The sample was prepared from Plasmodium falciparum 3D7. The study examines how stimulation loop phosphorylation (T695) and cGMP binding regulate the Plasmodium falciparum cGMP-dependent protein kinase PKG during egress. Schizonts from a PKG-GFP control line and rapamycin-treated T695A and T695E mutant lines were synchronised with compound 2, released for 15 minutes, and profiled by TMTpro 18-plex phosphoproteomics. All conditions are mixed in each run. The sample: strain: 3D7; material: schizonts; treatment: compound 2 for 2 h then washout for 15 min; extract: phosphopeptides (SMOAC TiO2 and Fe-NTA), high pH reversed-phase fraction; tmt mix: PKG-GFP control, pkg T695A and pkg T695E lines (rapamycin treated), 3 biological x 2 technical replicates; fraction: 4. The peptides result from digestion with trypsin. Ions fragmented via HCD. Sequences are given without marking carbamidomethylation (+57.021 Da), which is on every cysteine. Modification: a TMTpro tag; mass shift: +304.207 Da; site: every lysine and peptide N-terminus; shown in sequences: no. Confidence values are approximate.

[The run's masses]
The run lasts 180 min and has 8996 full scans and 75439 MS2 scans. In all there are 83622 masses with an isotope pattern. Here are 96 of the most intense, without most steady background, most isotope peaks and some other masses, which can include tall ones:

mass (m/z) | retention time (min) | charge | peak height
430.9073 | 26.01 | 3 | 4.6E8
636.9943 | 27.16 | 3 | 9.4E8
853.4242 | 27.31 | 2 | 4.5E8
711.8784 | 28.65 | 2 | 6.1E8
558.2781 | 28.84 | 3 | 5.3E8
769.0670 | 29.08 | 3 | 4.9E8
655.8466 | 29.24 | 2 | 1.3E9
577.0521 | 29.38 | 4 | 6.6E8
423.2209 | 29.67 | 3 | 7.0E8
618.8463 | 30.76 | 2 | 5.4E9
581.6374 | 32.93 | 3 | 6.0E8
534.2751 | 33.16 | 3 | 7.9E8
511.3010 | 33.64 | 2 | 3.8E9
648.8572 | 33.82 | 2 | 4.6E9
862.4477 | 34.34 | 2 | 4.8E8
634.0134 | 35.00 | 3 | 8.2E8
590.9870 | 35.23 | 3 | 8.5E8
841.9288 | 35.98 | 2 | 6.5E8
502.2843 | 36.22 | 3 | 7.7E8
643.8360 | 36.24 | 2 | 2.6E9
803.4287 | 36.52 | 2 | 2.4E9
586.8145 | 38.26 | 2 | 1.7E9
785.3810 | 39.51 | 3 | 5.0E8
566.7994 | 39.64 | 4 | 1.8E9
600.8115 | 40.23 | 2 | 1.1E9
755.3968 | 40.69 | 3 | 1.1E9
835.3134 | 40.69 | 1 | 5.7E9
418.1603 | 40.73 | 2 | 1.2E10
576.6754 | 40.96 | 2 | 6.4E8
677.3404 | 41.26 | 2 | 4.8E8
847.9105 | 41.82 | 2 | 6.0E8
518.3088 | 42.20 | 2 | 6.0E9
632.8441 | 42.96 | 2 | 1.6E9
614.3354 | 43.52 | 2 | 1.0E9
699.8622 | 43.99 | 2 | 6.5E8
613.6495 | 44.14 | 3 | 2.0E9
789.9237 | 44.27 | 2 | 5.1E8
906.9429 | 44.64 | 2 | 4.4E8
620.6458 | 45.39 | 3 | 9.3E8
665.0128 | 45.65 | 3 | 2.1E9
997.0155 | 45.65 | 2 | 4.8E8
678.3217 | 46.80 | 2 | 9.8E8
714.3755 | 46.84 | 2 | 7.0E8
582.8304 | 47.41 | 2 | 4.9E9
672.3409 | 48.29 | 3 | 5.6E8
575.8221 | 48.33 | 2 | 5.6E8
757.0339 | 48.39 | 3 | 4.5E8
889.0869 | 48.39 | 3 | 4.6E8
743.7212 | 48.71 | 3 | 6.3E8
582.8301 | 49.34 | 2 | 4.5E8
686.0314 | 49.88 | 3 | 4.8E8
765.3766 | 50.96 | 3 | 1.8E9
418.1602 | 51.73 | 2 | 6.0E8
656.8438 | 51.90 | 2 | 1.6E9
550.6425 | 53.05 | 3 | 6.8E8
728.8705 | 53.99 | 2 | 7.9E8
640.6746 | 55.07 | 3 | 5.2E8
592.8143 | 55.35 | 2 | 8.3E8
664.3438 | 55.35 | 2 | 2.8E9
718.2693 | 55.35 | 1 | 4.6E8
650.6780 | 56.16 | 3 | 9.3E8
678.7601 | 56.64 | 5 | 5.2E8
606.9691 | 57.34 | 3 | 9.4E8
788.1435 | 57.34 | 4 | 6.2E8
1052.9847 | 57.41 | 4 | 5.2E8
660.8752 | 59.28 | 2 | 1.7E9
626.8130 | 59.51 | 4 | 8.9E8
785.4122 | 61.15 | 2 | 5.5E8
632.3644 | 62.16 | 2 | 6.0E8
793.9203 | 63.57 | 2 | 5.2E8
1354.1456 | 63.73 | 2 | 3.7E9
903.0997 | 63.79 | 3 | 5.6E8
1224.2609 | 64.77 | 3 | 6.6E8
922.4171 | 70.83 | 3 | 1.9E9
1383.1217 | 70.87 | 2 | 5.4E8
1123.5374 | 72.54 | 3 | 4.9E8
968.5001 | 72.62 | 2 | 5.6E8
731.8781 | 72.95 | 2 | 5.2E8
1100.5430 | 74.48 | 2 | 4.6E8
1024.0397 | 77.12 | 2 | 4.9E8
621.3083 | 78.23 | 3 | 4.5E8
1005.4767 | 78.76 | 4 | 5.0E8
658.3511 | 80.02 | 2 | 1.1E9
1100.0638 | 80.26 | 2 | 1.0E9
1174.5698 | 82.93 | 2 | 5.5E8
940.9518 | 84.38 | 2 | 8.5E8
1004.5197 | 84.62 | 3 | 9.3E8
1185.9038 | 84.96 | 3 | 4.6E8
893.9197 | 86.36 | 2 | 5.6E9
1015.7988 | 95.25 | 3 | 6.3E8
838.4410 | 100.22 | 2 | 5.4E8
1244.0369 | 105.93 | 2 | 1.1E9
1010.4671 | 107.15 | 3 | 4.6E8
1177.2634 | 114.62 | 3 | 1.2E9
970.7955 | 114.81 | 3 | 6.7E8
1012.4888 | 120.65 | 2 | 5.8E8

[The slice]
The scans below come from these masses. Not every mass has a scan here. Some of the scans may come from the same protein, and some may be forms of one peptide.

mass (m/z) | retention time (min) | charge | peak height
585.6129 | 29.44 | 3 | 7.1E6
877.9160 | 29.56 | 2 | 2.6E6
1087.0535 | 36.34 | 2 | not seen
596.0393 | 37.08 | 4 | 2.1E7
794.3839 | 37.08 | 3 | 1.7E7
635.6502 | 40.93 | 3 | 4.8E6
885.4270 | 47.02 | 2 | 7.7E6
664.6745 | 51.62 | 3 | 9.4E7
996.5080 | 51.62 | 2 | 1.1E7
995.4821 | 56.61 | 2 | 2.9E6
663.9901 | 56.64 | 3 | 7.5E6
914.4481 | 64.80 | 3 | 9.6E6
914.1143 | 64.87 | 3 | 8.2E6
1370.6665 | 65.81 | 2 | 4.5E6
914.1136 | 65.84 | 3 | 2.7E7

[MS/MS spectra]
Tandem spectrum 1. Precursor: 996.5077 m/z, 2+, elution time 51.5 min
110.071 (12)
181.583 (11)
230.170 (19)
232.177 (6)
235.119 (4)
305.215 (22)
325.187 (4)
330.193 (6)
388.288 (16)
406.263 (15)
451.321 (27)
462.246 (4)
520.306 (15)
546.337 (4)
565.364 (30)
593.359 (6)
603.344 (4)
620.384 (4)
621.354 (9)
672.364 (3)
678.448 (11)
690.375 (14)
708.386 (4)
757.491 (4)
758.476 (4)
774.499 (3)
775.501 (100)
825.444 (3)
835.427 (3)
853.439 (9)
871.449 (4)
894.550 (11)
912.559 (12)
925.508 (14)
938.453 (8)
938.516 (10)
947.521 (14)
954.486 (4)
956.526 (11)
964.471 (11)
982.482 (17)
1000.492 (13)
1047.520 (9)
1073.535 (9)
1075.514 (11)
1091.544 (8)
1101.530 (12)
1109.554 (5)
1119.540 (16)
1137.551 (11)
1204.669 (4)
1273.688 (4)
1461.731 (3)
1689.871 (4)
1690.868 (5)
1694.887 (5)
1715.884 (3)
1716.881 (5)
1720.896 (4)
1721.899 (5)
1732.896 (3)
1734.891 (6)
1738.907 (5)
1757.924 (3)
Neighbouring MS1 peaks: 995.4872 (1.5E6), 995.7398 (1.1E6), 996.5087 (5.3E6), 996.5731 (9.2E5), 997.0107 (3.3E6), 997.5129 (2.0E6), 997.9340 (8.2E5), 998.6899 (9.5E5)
Peak labels:
| m/z | ion |
|---|---|
| 775.501 | y4+ |
| 565.364 | y2+ |
| 451.321 | y1+ |
| 305.215 | tag ion |
| 982.482 | b6-H3PO4+ |
| 1119.540 | b7-H3PO4+ |
| 520.306 | b2+ |
| 406.263 | b1+ |
| 690.375 | b4-H3PO4+ |
| 947.521 | precursor-H3PO4++ |
| 110.071 | immonium H |
| 912.559 | y5+ |
| 678.448 | y3+ |
| 853.439 | b5-H3PO4+ |
| 621.354 | b3+ |
| 593.359 | a3+ |
| 235.119 | internal HP |
| 757.491 | y4-H2O+ |
| 758.476 | y4-NH3+ |
| 1204.669 | y7+ |
| 1273.688 | y8-H3PO4+ |
| 462.246 | internal HPLN |
| 603.344 | b3-H2O+ |
| 325.187 | internal PLN |
Peptide: TNTS(ph)YEHPLNK - high, 99%
Source protein: Major facilitator superfamily-related transporter, putative (PF3D7_0614300, C6KSY4)

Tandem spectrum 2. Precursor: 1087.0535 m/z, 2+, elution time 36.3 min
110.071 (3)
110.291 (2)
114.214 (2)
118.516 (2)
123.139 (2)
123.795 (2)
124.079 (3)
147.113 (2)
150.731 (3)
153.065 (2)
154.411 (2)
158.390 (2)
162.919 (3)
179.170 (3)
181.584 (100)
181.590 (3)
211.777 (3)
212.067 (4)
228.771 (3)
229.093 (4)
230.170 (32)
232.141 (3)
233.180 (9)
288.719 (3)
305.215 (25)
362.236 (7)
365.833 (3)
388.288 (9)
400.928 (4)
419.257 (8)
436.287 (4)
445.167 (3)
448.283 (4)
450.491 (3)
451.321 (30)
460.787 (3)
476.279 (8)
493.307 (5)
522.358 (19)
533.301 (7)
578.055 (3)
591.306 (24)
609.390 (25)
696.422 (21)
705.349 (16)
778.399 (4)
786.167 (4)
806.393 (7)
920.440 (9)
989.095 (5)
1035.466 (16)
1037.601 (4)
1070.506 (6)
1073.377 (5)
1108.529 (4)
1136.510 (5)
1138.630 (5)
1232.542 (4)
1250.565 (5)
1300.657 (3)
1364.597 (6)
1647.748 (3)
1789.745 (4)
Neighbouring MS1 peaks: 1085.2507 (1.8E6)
Peak labels:
| m/z | ion |
|---|---|
| 451.321 | y1+ |
| 609.390 | y3+ |
| 305.215 | tag ion |
| 591.306 | b3+ |
| 696.422 | y4+ |
| 522.358 | y2+ |
| 705.349 | b4+ |
| 1035.466 | b7+ |
| 920.440 | b6+ |
| 476.279 | b2+ |
| 362.236 | b1+ |
| 806.393 | b5+ |
| 1364.597 | b10+ |
| 1138.630 | y8+ |
| 1250.565 | b9+ |
| 1136.510 | b8+ |
| 1037.601 | y7+ |
| 1232.542 | b9-H2O+ |
| 448.283 | a2+ |
| 229.093 | internal NN |
| 778.399 | a5+ |
| 445.167 | internal NDNT |
Peptide: GNDNTNDTNNLSSAK - high, 99%
Source protein: Major facilitator superfamily-related transporter, putative (PF3D7_0614300, C6KSY4)

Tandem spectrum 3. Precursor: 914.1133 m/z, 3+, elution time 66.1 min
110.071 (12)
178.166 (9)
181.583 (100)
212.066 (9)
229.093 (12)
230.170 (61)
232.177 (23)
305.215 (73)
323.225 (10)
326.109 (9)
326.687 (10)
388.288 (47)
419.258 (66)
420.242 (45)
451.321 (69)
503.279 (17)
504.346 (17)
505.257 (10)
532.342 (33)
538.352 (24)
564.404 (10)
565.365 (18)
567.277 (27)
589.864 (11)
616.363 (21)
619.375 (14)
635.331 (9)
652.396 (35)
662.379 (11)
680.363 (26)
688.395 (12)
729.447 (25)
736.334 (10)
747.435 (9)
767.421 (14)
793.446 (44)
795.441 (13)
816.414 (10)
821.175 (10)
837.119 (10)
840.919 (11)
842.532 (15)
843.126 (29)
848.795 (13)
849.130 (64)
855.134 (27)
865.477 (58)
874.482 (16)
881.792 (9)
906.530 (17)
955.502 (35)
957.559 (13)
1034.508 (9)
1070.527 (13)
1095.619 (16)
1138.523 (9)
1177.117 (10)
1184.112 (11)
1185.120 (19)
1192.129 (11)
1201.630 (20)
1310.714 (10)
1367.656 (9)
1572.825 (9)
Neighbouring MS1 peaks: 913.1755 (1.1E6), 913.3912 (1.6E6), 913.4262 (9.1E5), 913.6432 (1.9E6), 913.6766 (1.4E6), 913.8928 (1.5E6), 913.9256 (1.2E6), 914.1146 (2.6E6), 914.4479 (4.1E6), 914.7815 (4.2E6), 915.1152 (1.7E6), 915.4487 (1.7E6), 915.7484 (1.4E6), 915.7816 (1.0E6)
Peak labels:
| m/z | ion |
|---|---|
| 305.215 | tag ion |
| 451.321 | y1+ |
| 419.258 | b1+ |
| 955.502 | y6+ |
| 652.396 | y3+ |
| 532.342 | b2+ |
| 538.352 | y2+ |
| 504.346 | a2+ |
| 619.375 | b3+ |
| 767.421 | y4+ |
| 1070.527 | y7+ |
| 688.395 | b4-H3PO4+ |
| 1572.825 | b9-H3PO4+ |
| 1367.656 | y10-H3PO4+ |
Peptide: NISS(ph)GKS(ph)IDDSTDNSK - fairly high, 95%
Source protein: Major facilitator superfamily-related transporter, putative (PF3D7_0614300, C6KSY4)

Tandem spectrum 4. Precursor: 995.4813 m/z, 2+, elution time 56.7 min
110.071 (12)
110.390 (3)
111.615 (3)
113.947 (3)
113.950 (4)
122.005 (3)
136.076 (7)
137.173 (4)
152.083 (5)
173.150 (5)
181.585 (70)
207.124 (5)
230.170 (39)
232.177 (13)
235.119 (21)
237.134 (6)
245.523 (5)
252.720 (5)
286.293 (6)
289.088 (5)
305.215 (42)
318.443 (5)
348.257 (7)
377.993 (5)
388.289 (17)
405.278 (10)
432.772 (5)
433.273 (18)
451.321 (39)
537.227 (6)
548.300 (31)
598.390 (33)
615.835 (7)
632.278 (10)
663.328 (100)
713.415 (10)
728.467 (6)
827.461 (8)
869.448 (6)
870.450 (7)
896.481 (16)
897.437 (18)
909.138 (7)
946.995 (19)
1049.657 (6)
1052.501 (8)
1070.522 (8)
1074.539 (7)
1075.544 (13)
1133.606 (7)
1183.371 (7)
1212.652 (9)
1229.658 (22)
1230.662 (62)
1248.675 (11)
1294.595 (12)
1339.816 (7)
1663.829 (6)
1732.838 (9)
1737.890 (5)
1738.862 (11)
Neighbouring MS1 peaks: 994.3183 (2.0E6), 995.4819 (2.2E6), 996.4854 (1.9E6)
Peak labels:
| m/z | ion |
|---|---|
| 663.328 | b3+ |
| 305.215 | tag ion |
| 451.321 | y1+ |
| 598.390 | y2+ |
| 548.300 | b2+ |
| 1229.658 | y8-H3PO4+ |
| 433.273 | b1+ |
| 897.437 | b5+ |
| 896.481 | y5-H3PO4+ |
| 110.071 | immonium H |
| 1294.595 | b9-H3PO4+ |
| 713.415 | y3+ |
| 405.278 | a1+ |
| 827.461 | y4+ |
| 869.448 | a5+ |
Peptide: QDDPHVS(ph)NDFK - high, 99%
Source protein: Major facilitator superfamily-related transporter, putative (PF3D7_0614300, C6KSY4)

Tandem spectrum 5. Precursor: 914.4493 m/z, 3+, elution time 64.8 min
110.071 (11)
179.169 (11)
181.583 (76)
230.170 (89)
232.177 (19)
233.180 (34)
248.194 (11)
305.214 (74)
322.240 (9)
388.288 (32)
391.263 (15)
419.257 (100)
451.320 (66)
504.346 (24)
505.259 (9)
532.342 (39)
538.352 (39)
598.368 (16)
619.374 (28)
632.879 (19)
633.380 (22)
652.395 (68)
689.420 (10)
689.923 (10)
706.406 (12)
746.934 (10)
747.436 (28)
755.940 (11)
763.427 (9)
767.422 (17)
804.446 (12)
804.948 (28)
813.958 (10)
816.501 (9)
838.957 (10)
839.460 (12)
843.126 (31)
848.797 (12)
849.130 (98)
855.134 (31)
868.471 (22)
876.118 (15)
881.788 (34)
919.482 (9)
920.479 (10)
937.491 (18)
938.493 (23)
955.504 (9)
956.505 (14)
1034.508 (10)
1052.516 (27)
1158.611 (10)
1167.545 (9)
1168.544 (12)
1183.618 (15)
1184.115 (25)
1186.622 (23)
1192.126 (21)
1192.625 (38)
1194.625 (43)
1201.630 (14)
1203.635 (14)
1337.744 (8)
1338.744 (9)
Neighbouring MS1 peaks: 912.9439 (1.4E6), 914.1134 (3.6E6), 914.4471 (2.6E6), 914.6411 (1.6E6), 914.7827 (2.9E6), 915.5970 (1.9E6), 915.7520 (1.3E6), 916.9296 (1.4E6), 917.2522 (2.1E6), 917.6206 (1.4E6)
Peak labels:
| m/z | ion |
|---|---|
| 419.257 | b1+ |
| 305.214 | tag ion |
| 652.395 | y3+ |
| 451.320 | y1+ |
| 532.342 | b2+ |
| 538.352 | y2+ |
| 747.436 | b9-H3PO4++ iso1 |
| 619.374 | b3+ |
| 804.948 | b10-H3PO4++ iso1 |
| 1052.516 | y7-H3PO4+ |
| 504.346 | a2+ |
| 938.493 | y6-H3PO4+ iso1 |
| 633.380 | b7-H3PO4++ iso1 |
| 868.471 | y5+ |
| 632.879 | b7-H3PO4++ |
| 937.491 | y6-H3PO4+ |
| 767.422 | y4+ |
| 598.368 | b6++ |
| 391.263 | a1+ |
| 706.406 | b4+ |
| 1168.544 | y8-H3PO4+ iso1 |
| 804.446 | b10-H3PO4++ |
| 689.923 | b8-H3PO4++ iso1 |
| 746.934 | b9-H3PO4++ |
| 689.420 | b8-H3PO4++ |
| 1167.545 | y8-H3PO4+ |
| 763.427 | b5+ |
Peptide: NISSGKS(ph)IDDS(ph)TDNSK via the M+1 peak - fairly high, 95%
Source protein: Major facilitator superfamily-related transporter, putative (PF3D7_0614300, C6KSY4)

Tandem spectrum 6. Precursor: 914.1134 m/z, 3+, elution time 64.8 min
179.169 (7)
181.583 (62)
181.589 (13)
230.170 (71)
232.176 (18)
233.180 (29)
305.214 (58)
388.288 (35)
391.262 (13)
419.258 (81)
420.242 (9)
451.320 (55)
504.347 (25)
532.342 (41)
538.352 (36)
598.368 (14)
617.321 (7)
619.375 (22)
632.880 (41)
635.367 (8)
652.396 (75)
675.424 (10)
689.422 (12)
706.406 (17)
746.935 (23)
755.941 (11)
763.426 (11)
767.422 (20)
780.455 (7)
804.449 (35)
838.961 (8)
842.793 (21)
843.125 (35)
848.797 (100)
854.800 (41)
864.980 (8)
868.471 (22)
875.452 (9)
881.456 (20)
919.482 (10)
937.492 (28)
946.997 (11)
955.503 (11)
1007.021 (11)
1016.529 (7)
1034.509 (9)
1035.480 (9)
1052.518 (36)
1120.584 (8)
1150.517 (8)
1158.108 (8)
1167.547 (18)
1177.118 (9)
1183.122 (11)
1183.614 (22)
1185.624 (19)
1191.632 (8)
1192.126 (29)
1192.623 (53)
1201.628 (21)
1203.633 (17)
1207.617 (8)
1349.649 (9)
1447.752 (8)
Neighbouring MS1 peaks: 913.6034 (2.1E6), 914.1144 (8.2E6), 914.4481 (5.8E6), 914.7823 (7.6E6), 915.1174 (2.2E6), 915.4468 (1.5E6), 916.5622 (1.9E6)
Same precursor as scan 3. A modification may sit on another residue here, which would move the fragments between the two sites. The peaks in common include scan 3's b1+, b2+, b3+, y1+, y2+, y3+ and y4+.
Peak labels:
| m/z | ion |
|---|---|
| 419.258 | b1+ |
| 652.396 | y3+ |
| 305.214 | tag ion |
| 451.320 | y1+ |
| 532.342 | b2+ |
| 632.880 | b7-H3PO4++ |
| 1052.518 | y7-H3PO4+ |
| 538.352 | y2+ |
| 804.449 | b10-H3PO4++ |
| 937.492 | y6-H3PO4+ |
| 504.347 | a2+ |
| 746.935 | b9-H3PO4++ |
| 868.471 | y5+ |
| 619.375 | b3+ |
| 881.456 | precursor-H3PO4+++ |
| 767.422 | y4+ |
| 1167.547 | y8-H3PO4+ |
| 706.406 | b4+ |
| 598.368 | b6++ |
| 391.262 | a1+ |
| 689.422 | b8-H3PO4++ |
| 763.426 | b5+ |
| 635.367 | y3-NH3+ |
Peptide: NISSGKS(ph)IDDS(ph)TDNSK - fairly high, 95%
Source protein: Major facilitator superfamily-related transporter, putative (PF3D7_0614300, C6KSY4)

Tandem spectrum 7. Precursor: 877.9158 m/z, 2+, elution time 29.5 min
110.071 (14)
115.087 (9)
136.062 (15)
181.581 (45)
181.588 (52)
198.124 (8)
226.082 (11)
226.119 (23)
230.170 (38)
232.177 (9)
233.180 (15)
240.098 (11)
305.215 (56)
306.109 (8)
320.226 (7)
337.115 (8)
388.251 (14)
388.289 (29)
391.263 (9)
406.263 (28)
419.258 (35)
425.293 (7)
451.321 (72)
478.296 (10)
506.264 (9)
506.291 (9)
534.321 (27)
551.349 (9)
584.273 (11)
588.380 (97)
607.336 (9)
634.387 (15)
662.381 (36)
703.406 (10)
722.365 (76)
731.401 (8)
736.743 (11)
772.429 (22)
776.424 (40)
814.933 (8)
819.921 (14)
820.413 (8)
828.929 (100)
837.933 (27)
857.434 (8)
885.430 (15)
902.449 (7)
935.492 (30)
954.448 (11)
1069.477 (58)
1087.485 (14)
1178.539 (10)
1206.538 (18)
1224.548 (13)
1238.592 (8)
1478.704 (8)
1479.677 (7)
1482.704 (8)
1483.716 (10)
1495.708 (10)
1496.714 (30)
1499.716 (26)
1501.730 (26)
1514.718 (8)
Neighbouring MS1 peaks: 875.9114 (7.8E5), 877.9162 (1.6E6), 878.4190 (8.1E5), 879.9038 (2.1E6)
Peak labels:
| m/z | ion |
|---|---|
| 828.929 | precursor-H3PO4++ |
| 588.380 | y2+ |
| 722.365 | b4+ |
| 451.321 | y1+ |
| 1069.477 | b7-H3PO4+ |
| 305.215 | tag ion |
| 419.258 | b1+ |
| 935.492 | y5-H3PO4+ |
| 772.429 | y4-H3PO4+ |
| 1206.538 | b8-H3PO4+ |
| 885.430 | b5+ |
| 110.071 | immonium H |
| 954.448 | b6-H3PO4+ |
| 703.406 | y3+ |
| 478.296 | a2+ |
| 506.291 | b2+ |
| 391.263 | a1+ |
| 607.336 | b3+ |
| 857.434 | a5+ |
| 1238.592 | y8-H3PO4+ |
Peptide: NSTDYS(ph)DHK - high, 99%
Source protein: Major facilitator superfamily-related transporter, putative (PF3D7_0614300, C6KSY4)

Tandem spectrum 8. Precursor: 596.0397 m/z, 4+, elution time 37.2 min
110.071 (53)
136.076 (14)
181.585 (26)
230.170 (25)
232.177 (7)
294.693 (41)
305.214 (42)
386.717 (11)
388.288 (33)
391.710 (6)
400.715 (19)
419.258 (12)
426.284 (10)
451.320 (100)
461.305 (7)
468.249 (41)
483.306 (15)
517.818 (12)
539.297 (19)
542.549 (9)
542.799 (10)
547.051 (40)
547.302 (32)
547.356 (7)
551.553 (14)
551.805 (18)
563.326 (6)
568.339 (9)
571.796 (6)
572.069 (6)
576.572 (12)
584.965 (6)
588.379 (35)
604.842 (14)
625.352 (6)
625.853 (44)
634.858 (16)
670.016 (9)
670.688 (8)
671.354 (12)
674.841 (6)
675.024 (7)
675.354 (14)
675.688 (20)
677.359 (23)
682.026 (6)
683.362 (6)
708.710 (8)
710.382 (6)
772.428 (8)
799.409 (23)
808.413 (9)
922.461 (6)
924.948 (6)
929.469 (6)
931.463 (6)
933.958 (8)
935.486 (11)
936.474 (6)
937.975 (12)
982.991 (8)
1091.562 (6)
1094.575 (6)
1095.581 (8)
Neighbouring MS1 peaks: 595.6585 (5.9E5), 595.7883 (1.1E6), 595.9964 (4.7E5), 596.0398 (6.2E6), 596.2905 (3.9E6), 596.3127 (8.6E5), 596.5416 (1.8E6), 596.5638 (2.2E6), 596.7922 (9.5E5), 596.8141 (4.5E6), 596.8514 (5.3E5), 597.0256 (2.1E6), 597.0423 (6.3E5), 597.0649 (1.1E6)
Compared with scan 7, the neutral mass is about 626.31 Da heavier. The peaks in common include that scan's b1+, y1+ and y2+.
Peak labels:
| m/z | ion |
|---|---|
| 451.320 | y1+ |
| 110.071 | immonium H |
| 625.853 | b6-H3PO4++ |
| 305.214 | tag ion |
| 468.249 | y5-H3PO4++ |
| 294.693 | y2++ |
| 588.379 | y2+ |
| 483.306 | b3++ |
| 136.076 | immonium Y |
| 419.258 | b1+ |
| 517.818 | b4-H3PO4++ |
| 935.486 | y5-H3PO4+ |
| 386.717 | y4-H3PO4++ |
| 426.284 | b2++ |
| 568.339 | b5-H3PO4++ |
| 772.428 | y4-H3PO4+ |
| 547.356 | internal KN |
| 674.841 | b6++ |
Peptide: NKNS(ph)TDYS(ph)DHK - fairly high, 90% or NKNST(ph)DYS(ph)DHK - very low, 10%
Source protein: Major facilitator superfamily-related transporter, putative (PF3D7_0614300, C6KSY4)

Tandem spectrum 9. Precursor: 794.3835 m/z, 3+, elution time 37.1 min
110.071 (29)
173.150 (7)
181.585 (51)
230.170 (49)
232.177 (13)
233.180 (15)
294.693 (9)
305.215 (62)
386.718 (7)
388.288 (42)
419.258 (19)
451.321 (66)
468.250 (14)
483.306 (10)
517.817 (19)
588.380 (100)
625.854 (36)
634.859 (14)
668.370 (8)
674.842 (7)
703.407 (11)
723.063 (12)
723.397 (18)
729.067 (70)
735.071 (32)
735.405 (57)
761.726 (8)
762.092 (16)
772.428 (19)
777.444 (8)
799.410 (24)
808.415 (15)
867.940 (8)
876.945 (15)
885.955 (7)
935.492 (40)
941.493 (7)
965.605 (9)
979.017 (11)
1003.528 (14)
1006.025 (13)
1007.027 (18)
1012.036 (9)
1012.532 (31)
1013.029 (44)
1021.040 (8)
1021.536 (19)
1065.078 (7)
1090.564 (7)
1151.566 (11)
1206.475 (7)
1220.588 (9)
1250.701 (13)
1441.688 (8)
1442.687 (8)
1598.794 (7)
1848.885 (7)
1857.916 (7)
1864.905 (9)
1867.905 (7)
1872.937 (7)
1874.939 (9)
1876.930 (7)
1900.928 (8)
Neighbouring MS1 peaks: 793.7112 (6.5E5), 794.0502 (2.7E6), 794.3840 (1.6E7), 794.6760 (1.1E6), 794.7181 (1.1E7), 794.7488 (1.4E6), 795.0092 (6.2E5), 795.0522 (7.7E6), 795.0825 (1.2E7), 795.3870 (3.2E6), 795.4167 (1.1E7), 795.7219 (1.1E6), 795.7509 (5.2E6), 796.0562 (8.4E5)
The same neutral mass as scan 8, at another charge and at about the same time. Shared peaks include that scan's b1+, b3++, b6++, y1+, y2+ and y2++.
Peak labels:
| m/z | ion |
|---|---|
| 588.380 | y2+ |
| 451.321 | y1+ |
| 305.215 | tag ion |
| 935.492 | y5-H3PO4+ |
| 625.854 | b6-H3PO4++ |
| 110.071 | immonium H |
| 772.428 | y4-H3PO4+ |
| 517.817 | b4-H3PO4++ |
| 419.258 | b1+ |
| 468.250 | y5-H3PO4++ |
| 1250.701 | b6-H3PO4+ |
| 1151.566 | y7-H3PO4+ |
| 703.407 | y3+ |
| 483.306 | b3++ |
| 965.605 | b3+ |
| 1864.905 | y10-H3PO4+ |
| 294.693 | y2++ |
| 761.726 | precursor-H3PO4+++ |
| 386.718 | y4-H3PO4++ |
| 674.842 | b6++ |
Peptide: NKNS(ph)TDYS(ph)DHK - high, 99%
Source protein: Major facilitator superfamily-related transporter, putative (PF3D7_0614300, C6KSY4)

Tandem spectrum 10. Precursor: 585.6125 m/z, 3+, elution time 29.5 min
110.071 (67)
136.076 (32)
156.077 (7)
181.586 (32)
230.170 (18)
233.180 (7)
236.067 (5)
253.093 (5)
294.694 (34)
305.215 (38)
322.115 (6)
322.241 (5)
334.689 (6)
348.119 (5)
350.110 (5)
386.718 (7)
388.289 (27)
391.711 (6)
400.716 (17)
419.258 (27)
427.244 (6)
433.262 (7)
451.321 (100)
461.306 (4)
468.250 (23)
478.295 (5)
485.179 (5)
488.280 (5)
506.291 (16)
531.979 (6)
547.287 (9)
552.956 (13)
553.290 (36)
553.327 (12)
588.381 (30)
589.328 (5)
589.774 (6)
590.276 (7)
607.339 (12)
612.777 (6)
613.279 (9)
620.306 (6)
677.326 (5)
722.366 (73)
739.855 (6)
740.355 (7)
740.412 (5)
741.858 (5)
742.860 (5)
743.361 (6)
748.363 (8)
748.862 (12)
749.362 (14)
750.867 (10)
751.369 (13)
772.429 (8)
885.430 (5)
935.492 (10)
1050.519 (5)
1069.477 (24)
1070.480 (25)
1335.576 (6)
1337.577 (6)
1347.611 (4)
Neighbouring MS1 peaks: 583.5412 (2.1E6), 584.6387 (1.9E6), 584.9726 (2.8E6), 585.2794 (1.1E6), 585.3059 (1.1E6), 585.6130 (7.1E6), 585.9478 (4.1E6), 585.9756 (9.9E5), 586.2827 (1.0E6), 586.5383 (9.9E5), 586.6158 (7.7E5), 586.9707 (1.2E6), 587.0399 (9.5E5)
The same neutral mass as scan 7, at another charge and at about the same time. Shared peaks include that scan's b1+, b2+, b3+, b4+, b5+, y1+ and y2+.
Peak labels:
| m/z | ion |
|---|---|
| 451.321 | y1+ |
| 722.366 | b4+ |
| 110.071 | immonium H |
| 305.215 | tag ion |
| 294.694 | y2++ |
| 136.076 | immonium Y |
| 588.381 | y2+ |
| 419.258 | b1+ |
| 1070.480 | b7-H3PO4+ iso1 |
| 1069.477 | b7-H3PO4+ |
| 468.250 | y5-H3PO4++ |
| 506.291 | b2+ |
| 552.956 | precursor-H3PO4+++ |
| 607.339 | b3+ |
| 935.492 | y5-H3PO4+ |
| 772.429 | y4-H3PO4+ |
| 386.718 | y4-H3PO4++ |
| 478.295 | a2+ |
| 253.093 | internal DH |
| 1050.519 | y6-H3PO4+ |
| 589.328 | b3-H2O+ |
| 885.430 | b5+ |
| 488.280 | b2-H2O+ |
Peptide: NSTDYS(ph)DHK - high, 99%
Source protein: Major facilitator superfamily-related transporter, putative (PF3D7_0614300, C6KSY4)

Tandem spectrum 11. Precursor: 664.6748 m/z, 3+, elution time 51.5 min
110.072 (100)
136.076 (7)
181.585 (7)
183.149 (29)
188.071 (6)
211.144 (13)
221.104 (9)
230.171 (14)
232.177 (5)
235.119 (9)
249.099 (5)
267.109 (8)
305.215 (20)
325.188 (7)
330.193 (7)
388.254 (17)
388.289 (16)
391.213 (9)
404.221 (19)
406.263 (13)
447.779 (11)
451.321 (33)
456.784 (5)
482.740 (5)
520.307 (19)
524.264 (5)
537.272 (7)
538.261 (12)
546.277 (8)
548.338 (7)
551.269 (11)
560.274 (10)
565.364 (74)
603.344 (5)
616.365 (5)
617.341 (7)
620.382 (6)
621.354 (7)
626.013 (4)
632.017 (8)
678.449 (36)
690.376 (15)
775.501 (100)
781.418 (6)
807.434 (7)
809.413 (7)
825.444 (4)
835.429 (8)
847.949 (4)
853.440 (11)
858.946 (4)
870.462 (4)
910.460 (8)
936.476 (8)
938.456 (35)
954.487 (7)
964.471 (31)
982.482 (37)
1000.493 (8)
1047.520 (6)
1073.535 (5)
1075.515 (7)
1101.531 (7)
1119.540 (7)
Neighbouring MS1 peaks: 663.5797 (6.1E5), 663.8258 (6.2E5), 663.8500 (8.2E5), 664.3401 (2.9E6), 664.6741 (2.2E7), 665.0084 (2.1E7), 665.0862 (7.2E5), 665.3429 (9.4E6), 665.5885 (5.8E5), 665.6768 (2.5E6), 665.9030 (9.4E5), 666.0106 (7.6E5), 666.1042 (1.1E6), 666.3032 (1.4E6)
The same neutral mass as scan 1, in a different charge state and at about the same time. Shared peaks include that scan's b1+, b2+, b3+, y1+, y2+, y3+ and y4+.
Peak labels:
| m/z | ion |
|---|---|
| 110.072 | immonium H |
| 775.501 | y4+ |
| 565.364 | y2+ |
| 982.482 | b6-H3PO4+ |
| 678.449 | y3+ |
| 451.321 | y1+ |
| 183.149 | internal PL-CO |
| 305.215 | tag ion |
| 520.307 | b2+ |
| 388.254 | y4++ |
| 690.376 | b4-H3PO4+ |
| 406.263 | b1+ |
| 211.144 | internal PL |
| 853.440 | b5-H3PO4+ |
| 560.274 | b7-H3PO4++ |
| 235.119 | internal HP |
| 267.109 | internal EH |
| 632.017 | precursor-H3PO4+++ |
| 548.338 | y2-NH3+ |
| 136.076 | immonium Y |
| 325.188 | internal PLN |
| 1119.540 | b7-H3PO4+ |
| 621.354 | b3+ |
| 456.784 | y5++ |
| 249.099 | internal EH-H2O |
| 603.344 | b3-H2O+ |
Peptide: TNTS(ph)YEHPLNK - fairly high, 95%
Source protein: Major facilitator superfamily-related transporter, putative (PF3D7_0614300, C6KSY4)

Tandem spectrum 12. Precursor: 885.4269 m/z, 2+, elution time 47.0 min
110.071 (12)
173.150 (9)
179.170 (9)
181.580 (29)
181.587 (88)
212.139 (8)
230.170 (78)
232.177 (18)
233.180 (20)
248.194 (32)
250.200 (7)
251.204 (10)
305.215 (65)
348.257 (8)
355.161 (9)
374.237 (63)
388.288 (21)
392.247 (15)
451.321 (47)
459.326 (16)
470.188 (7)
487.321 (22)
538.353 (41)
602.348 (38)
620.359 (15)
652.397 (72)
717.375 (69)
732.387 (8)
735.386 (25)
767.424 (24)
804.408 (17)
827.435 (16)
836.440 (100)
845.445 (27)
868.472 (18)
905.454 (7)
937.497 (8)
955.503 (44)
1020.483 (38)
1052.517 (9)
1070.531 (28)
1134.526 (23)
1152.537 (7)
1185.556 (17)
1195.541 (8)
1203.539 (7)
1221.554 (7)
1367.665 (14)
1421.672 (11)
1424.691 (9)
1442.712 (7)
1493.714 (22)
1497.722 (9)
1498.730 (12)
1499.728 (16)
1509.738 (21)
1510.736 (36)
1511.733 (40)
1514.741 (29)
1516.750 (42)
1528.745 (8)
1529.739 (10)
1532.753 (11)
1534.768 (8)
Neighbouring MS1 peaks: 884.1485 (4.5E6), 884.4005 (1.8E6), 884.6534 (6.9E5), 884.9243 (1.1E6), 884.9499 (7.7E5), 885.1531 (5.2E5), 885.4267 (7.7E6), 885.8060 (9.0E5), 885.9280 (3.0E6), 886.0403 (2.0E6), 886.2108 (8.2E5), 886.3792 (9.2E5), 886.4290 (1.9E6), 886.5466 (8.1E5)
Against scan 3, the neutral mass is about 970.48 Da lighter. Shared peaks include scan 3's y1+, y2+, y3+, y4+, y6+ and y7+.
Peak labels:
| m/z | ion |
|---|---|
| 836.440 | precursor-H3PO4++ |
| 652.397 | y3+ |
| 717.375 | b4-H3PO4+ |
| 305.215 | tag ion |
| 451.321 | y1+ |
| 955.503 | y6+ |
| 538.353 | y2+ |
| 602.348 | b3-H3PO4+ |
| 1020.483 | b7-H3PO4+ |
| 1070.531 | y7+ |
| 767.424 | y4+ |
| 1134.526 | b8-H3PO4+ |
| 487.321 | b2-H3PO4+ |
| 868.472 | y5+ |
| 804.408 | b5-H3PO4+ |
| 1185.556 | y8+ |
| 1052.517 | y7-H2O+ |
| 937.497 | y6-H2O+ |
| 1221.554 | b9-H3PO4+ |
| 905.454 | b6-H3PO4+ |
Peptide: S(ph)IDDSTDNSK - high, 99%
Source protein: Major facilitator superfamily-related transporter, putative (PF3D7_0614300, C6KSY4)

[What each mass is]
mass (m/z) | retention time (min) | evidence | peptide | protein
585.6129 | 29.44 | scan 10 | NSTDYS(ph)DHK | Major facilitator superfamily-related transporter, putative (C6KSY4)
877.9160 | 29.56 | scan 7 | NSTDYS(ph)DHK | Major facilitator superfamily-related transporter, putative (C6KSY4)
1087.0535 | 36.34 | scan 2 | GNDNTNDTNNLSSAK | Major facilitator superfamily-related transporter, putative (C6KSY4)
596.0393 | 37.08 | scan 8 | NKNS(ph)TDYS(ph)DHK (site uncertain) | Major facilitator superfamily-related transporter, putative (C6KSY4)
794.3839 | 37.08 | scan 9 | NKNS(ph)TDYS(ph)DHK | Major facilitator superfamily-related transporter, putative (C6KSY4)
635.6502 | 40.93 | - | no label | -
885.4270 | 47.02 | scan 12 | S(ph)IDDSTDNSK | Major facilitator superfamily-related transporter, putative (C6KSY4)
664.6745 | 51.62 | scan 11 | TNTS(ph)YEHPLNK | Major facilitator superfamily-related transporter, putative (C6KSY4)
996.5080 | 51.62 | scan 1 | TNTS(ph)YEHPLNK | Major facilitator superfamily-related transporter, putative (C6KSY4)
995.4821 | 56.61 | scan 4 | QDDPHVS(ph)NDFK | Major facilitator superfamily-related transporter, putative (C6KSY4)
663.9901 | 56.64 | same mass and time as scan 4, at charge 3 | QDDPHVS(ph)NDFK | Major facilitator superfamily-related transporter, putative (C6KSY4)
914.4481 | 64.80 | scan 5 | NISSGKS(ph)IDDS(ph)TDNSK via the M+1 peak | Major facilitator superfamily-related transporter, putative (C6KSY4)
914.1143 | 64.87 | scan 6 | NISSGKS(ph)IDDS(ph)TDNSK | Major facilitator superfamily-related transporter, putative (C6KSY4)
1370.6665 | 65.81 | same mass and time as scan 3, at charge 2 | NISS(ph)GKS(ph)IDDSTDNSK | Major facilitator superfamily-related transporter, putative (C6KSY4)
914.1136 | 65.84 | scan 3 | NISS(ph)GKS(ph)IDDSTDNSK | Major facilitator superfamily-related transporter, putative (C6KSY4)

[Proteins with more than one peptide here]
- Scans 1, 2, 3, 4, 5, 6, 7, 8, 9, 10, 11 and 12: 7 peptides of Major facilitator superfamily-related transporter, putative (PF3D7_0614300, C6KSY4). These scans cover residues 315-325, 395-420 and 429-455 of its 853 residues.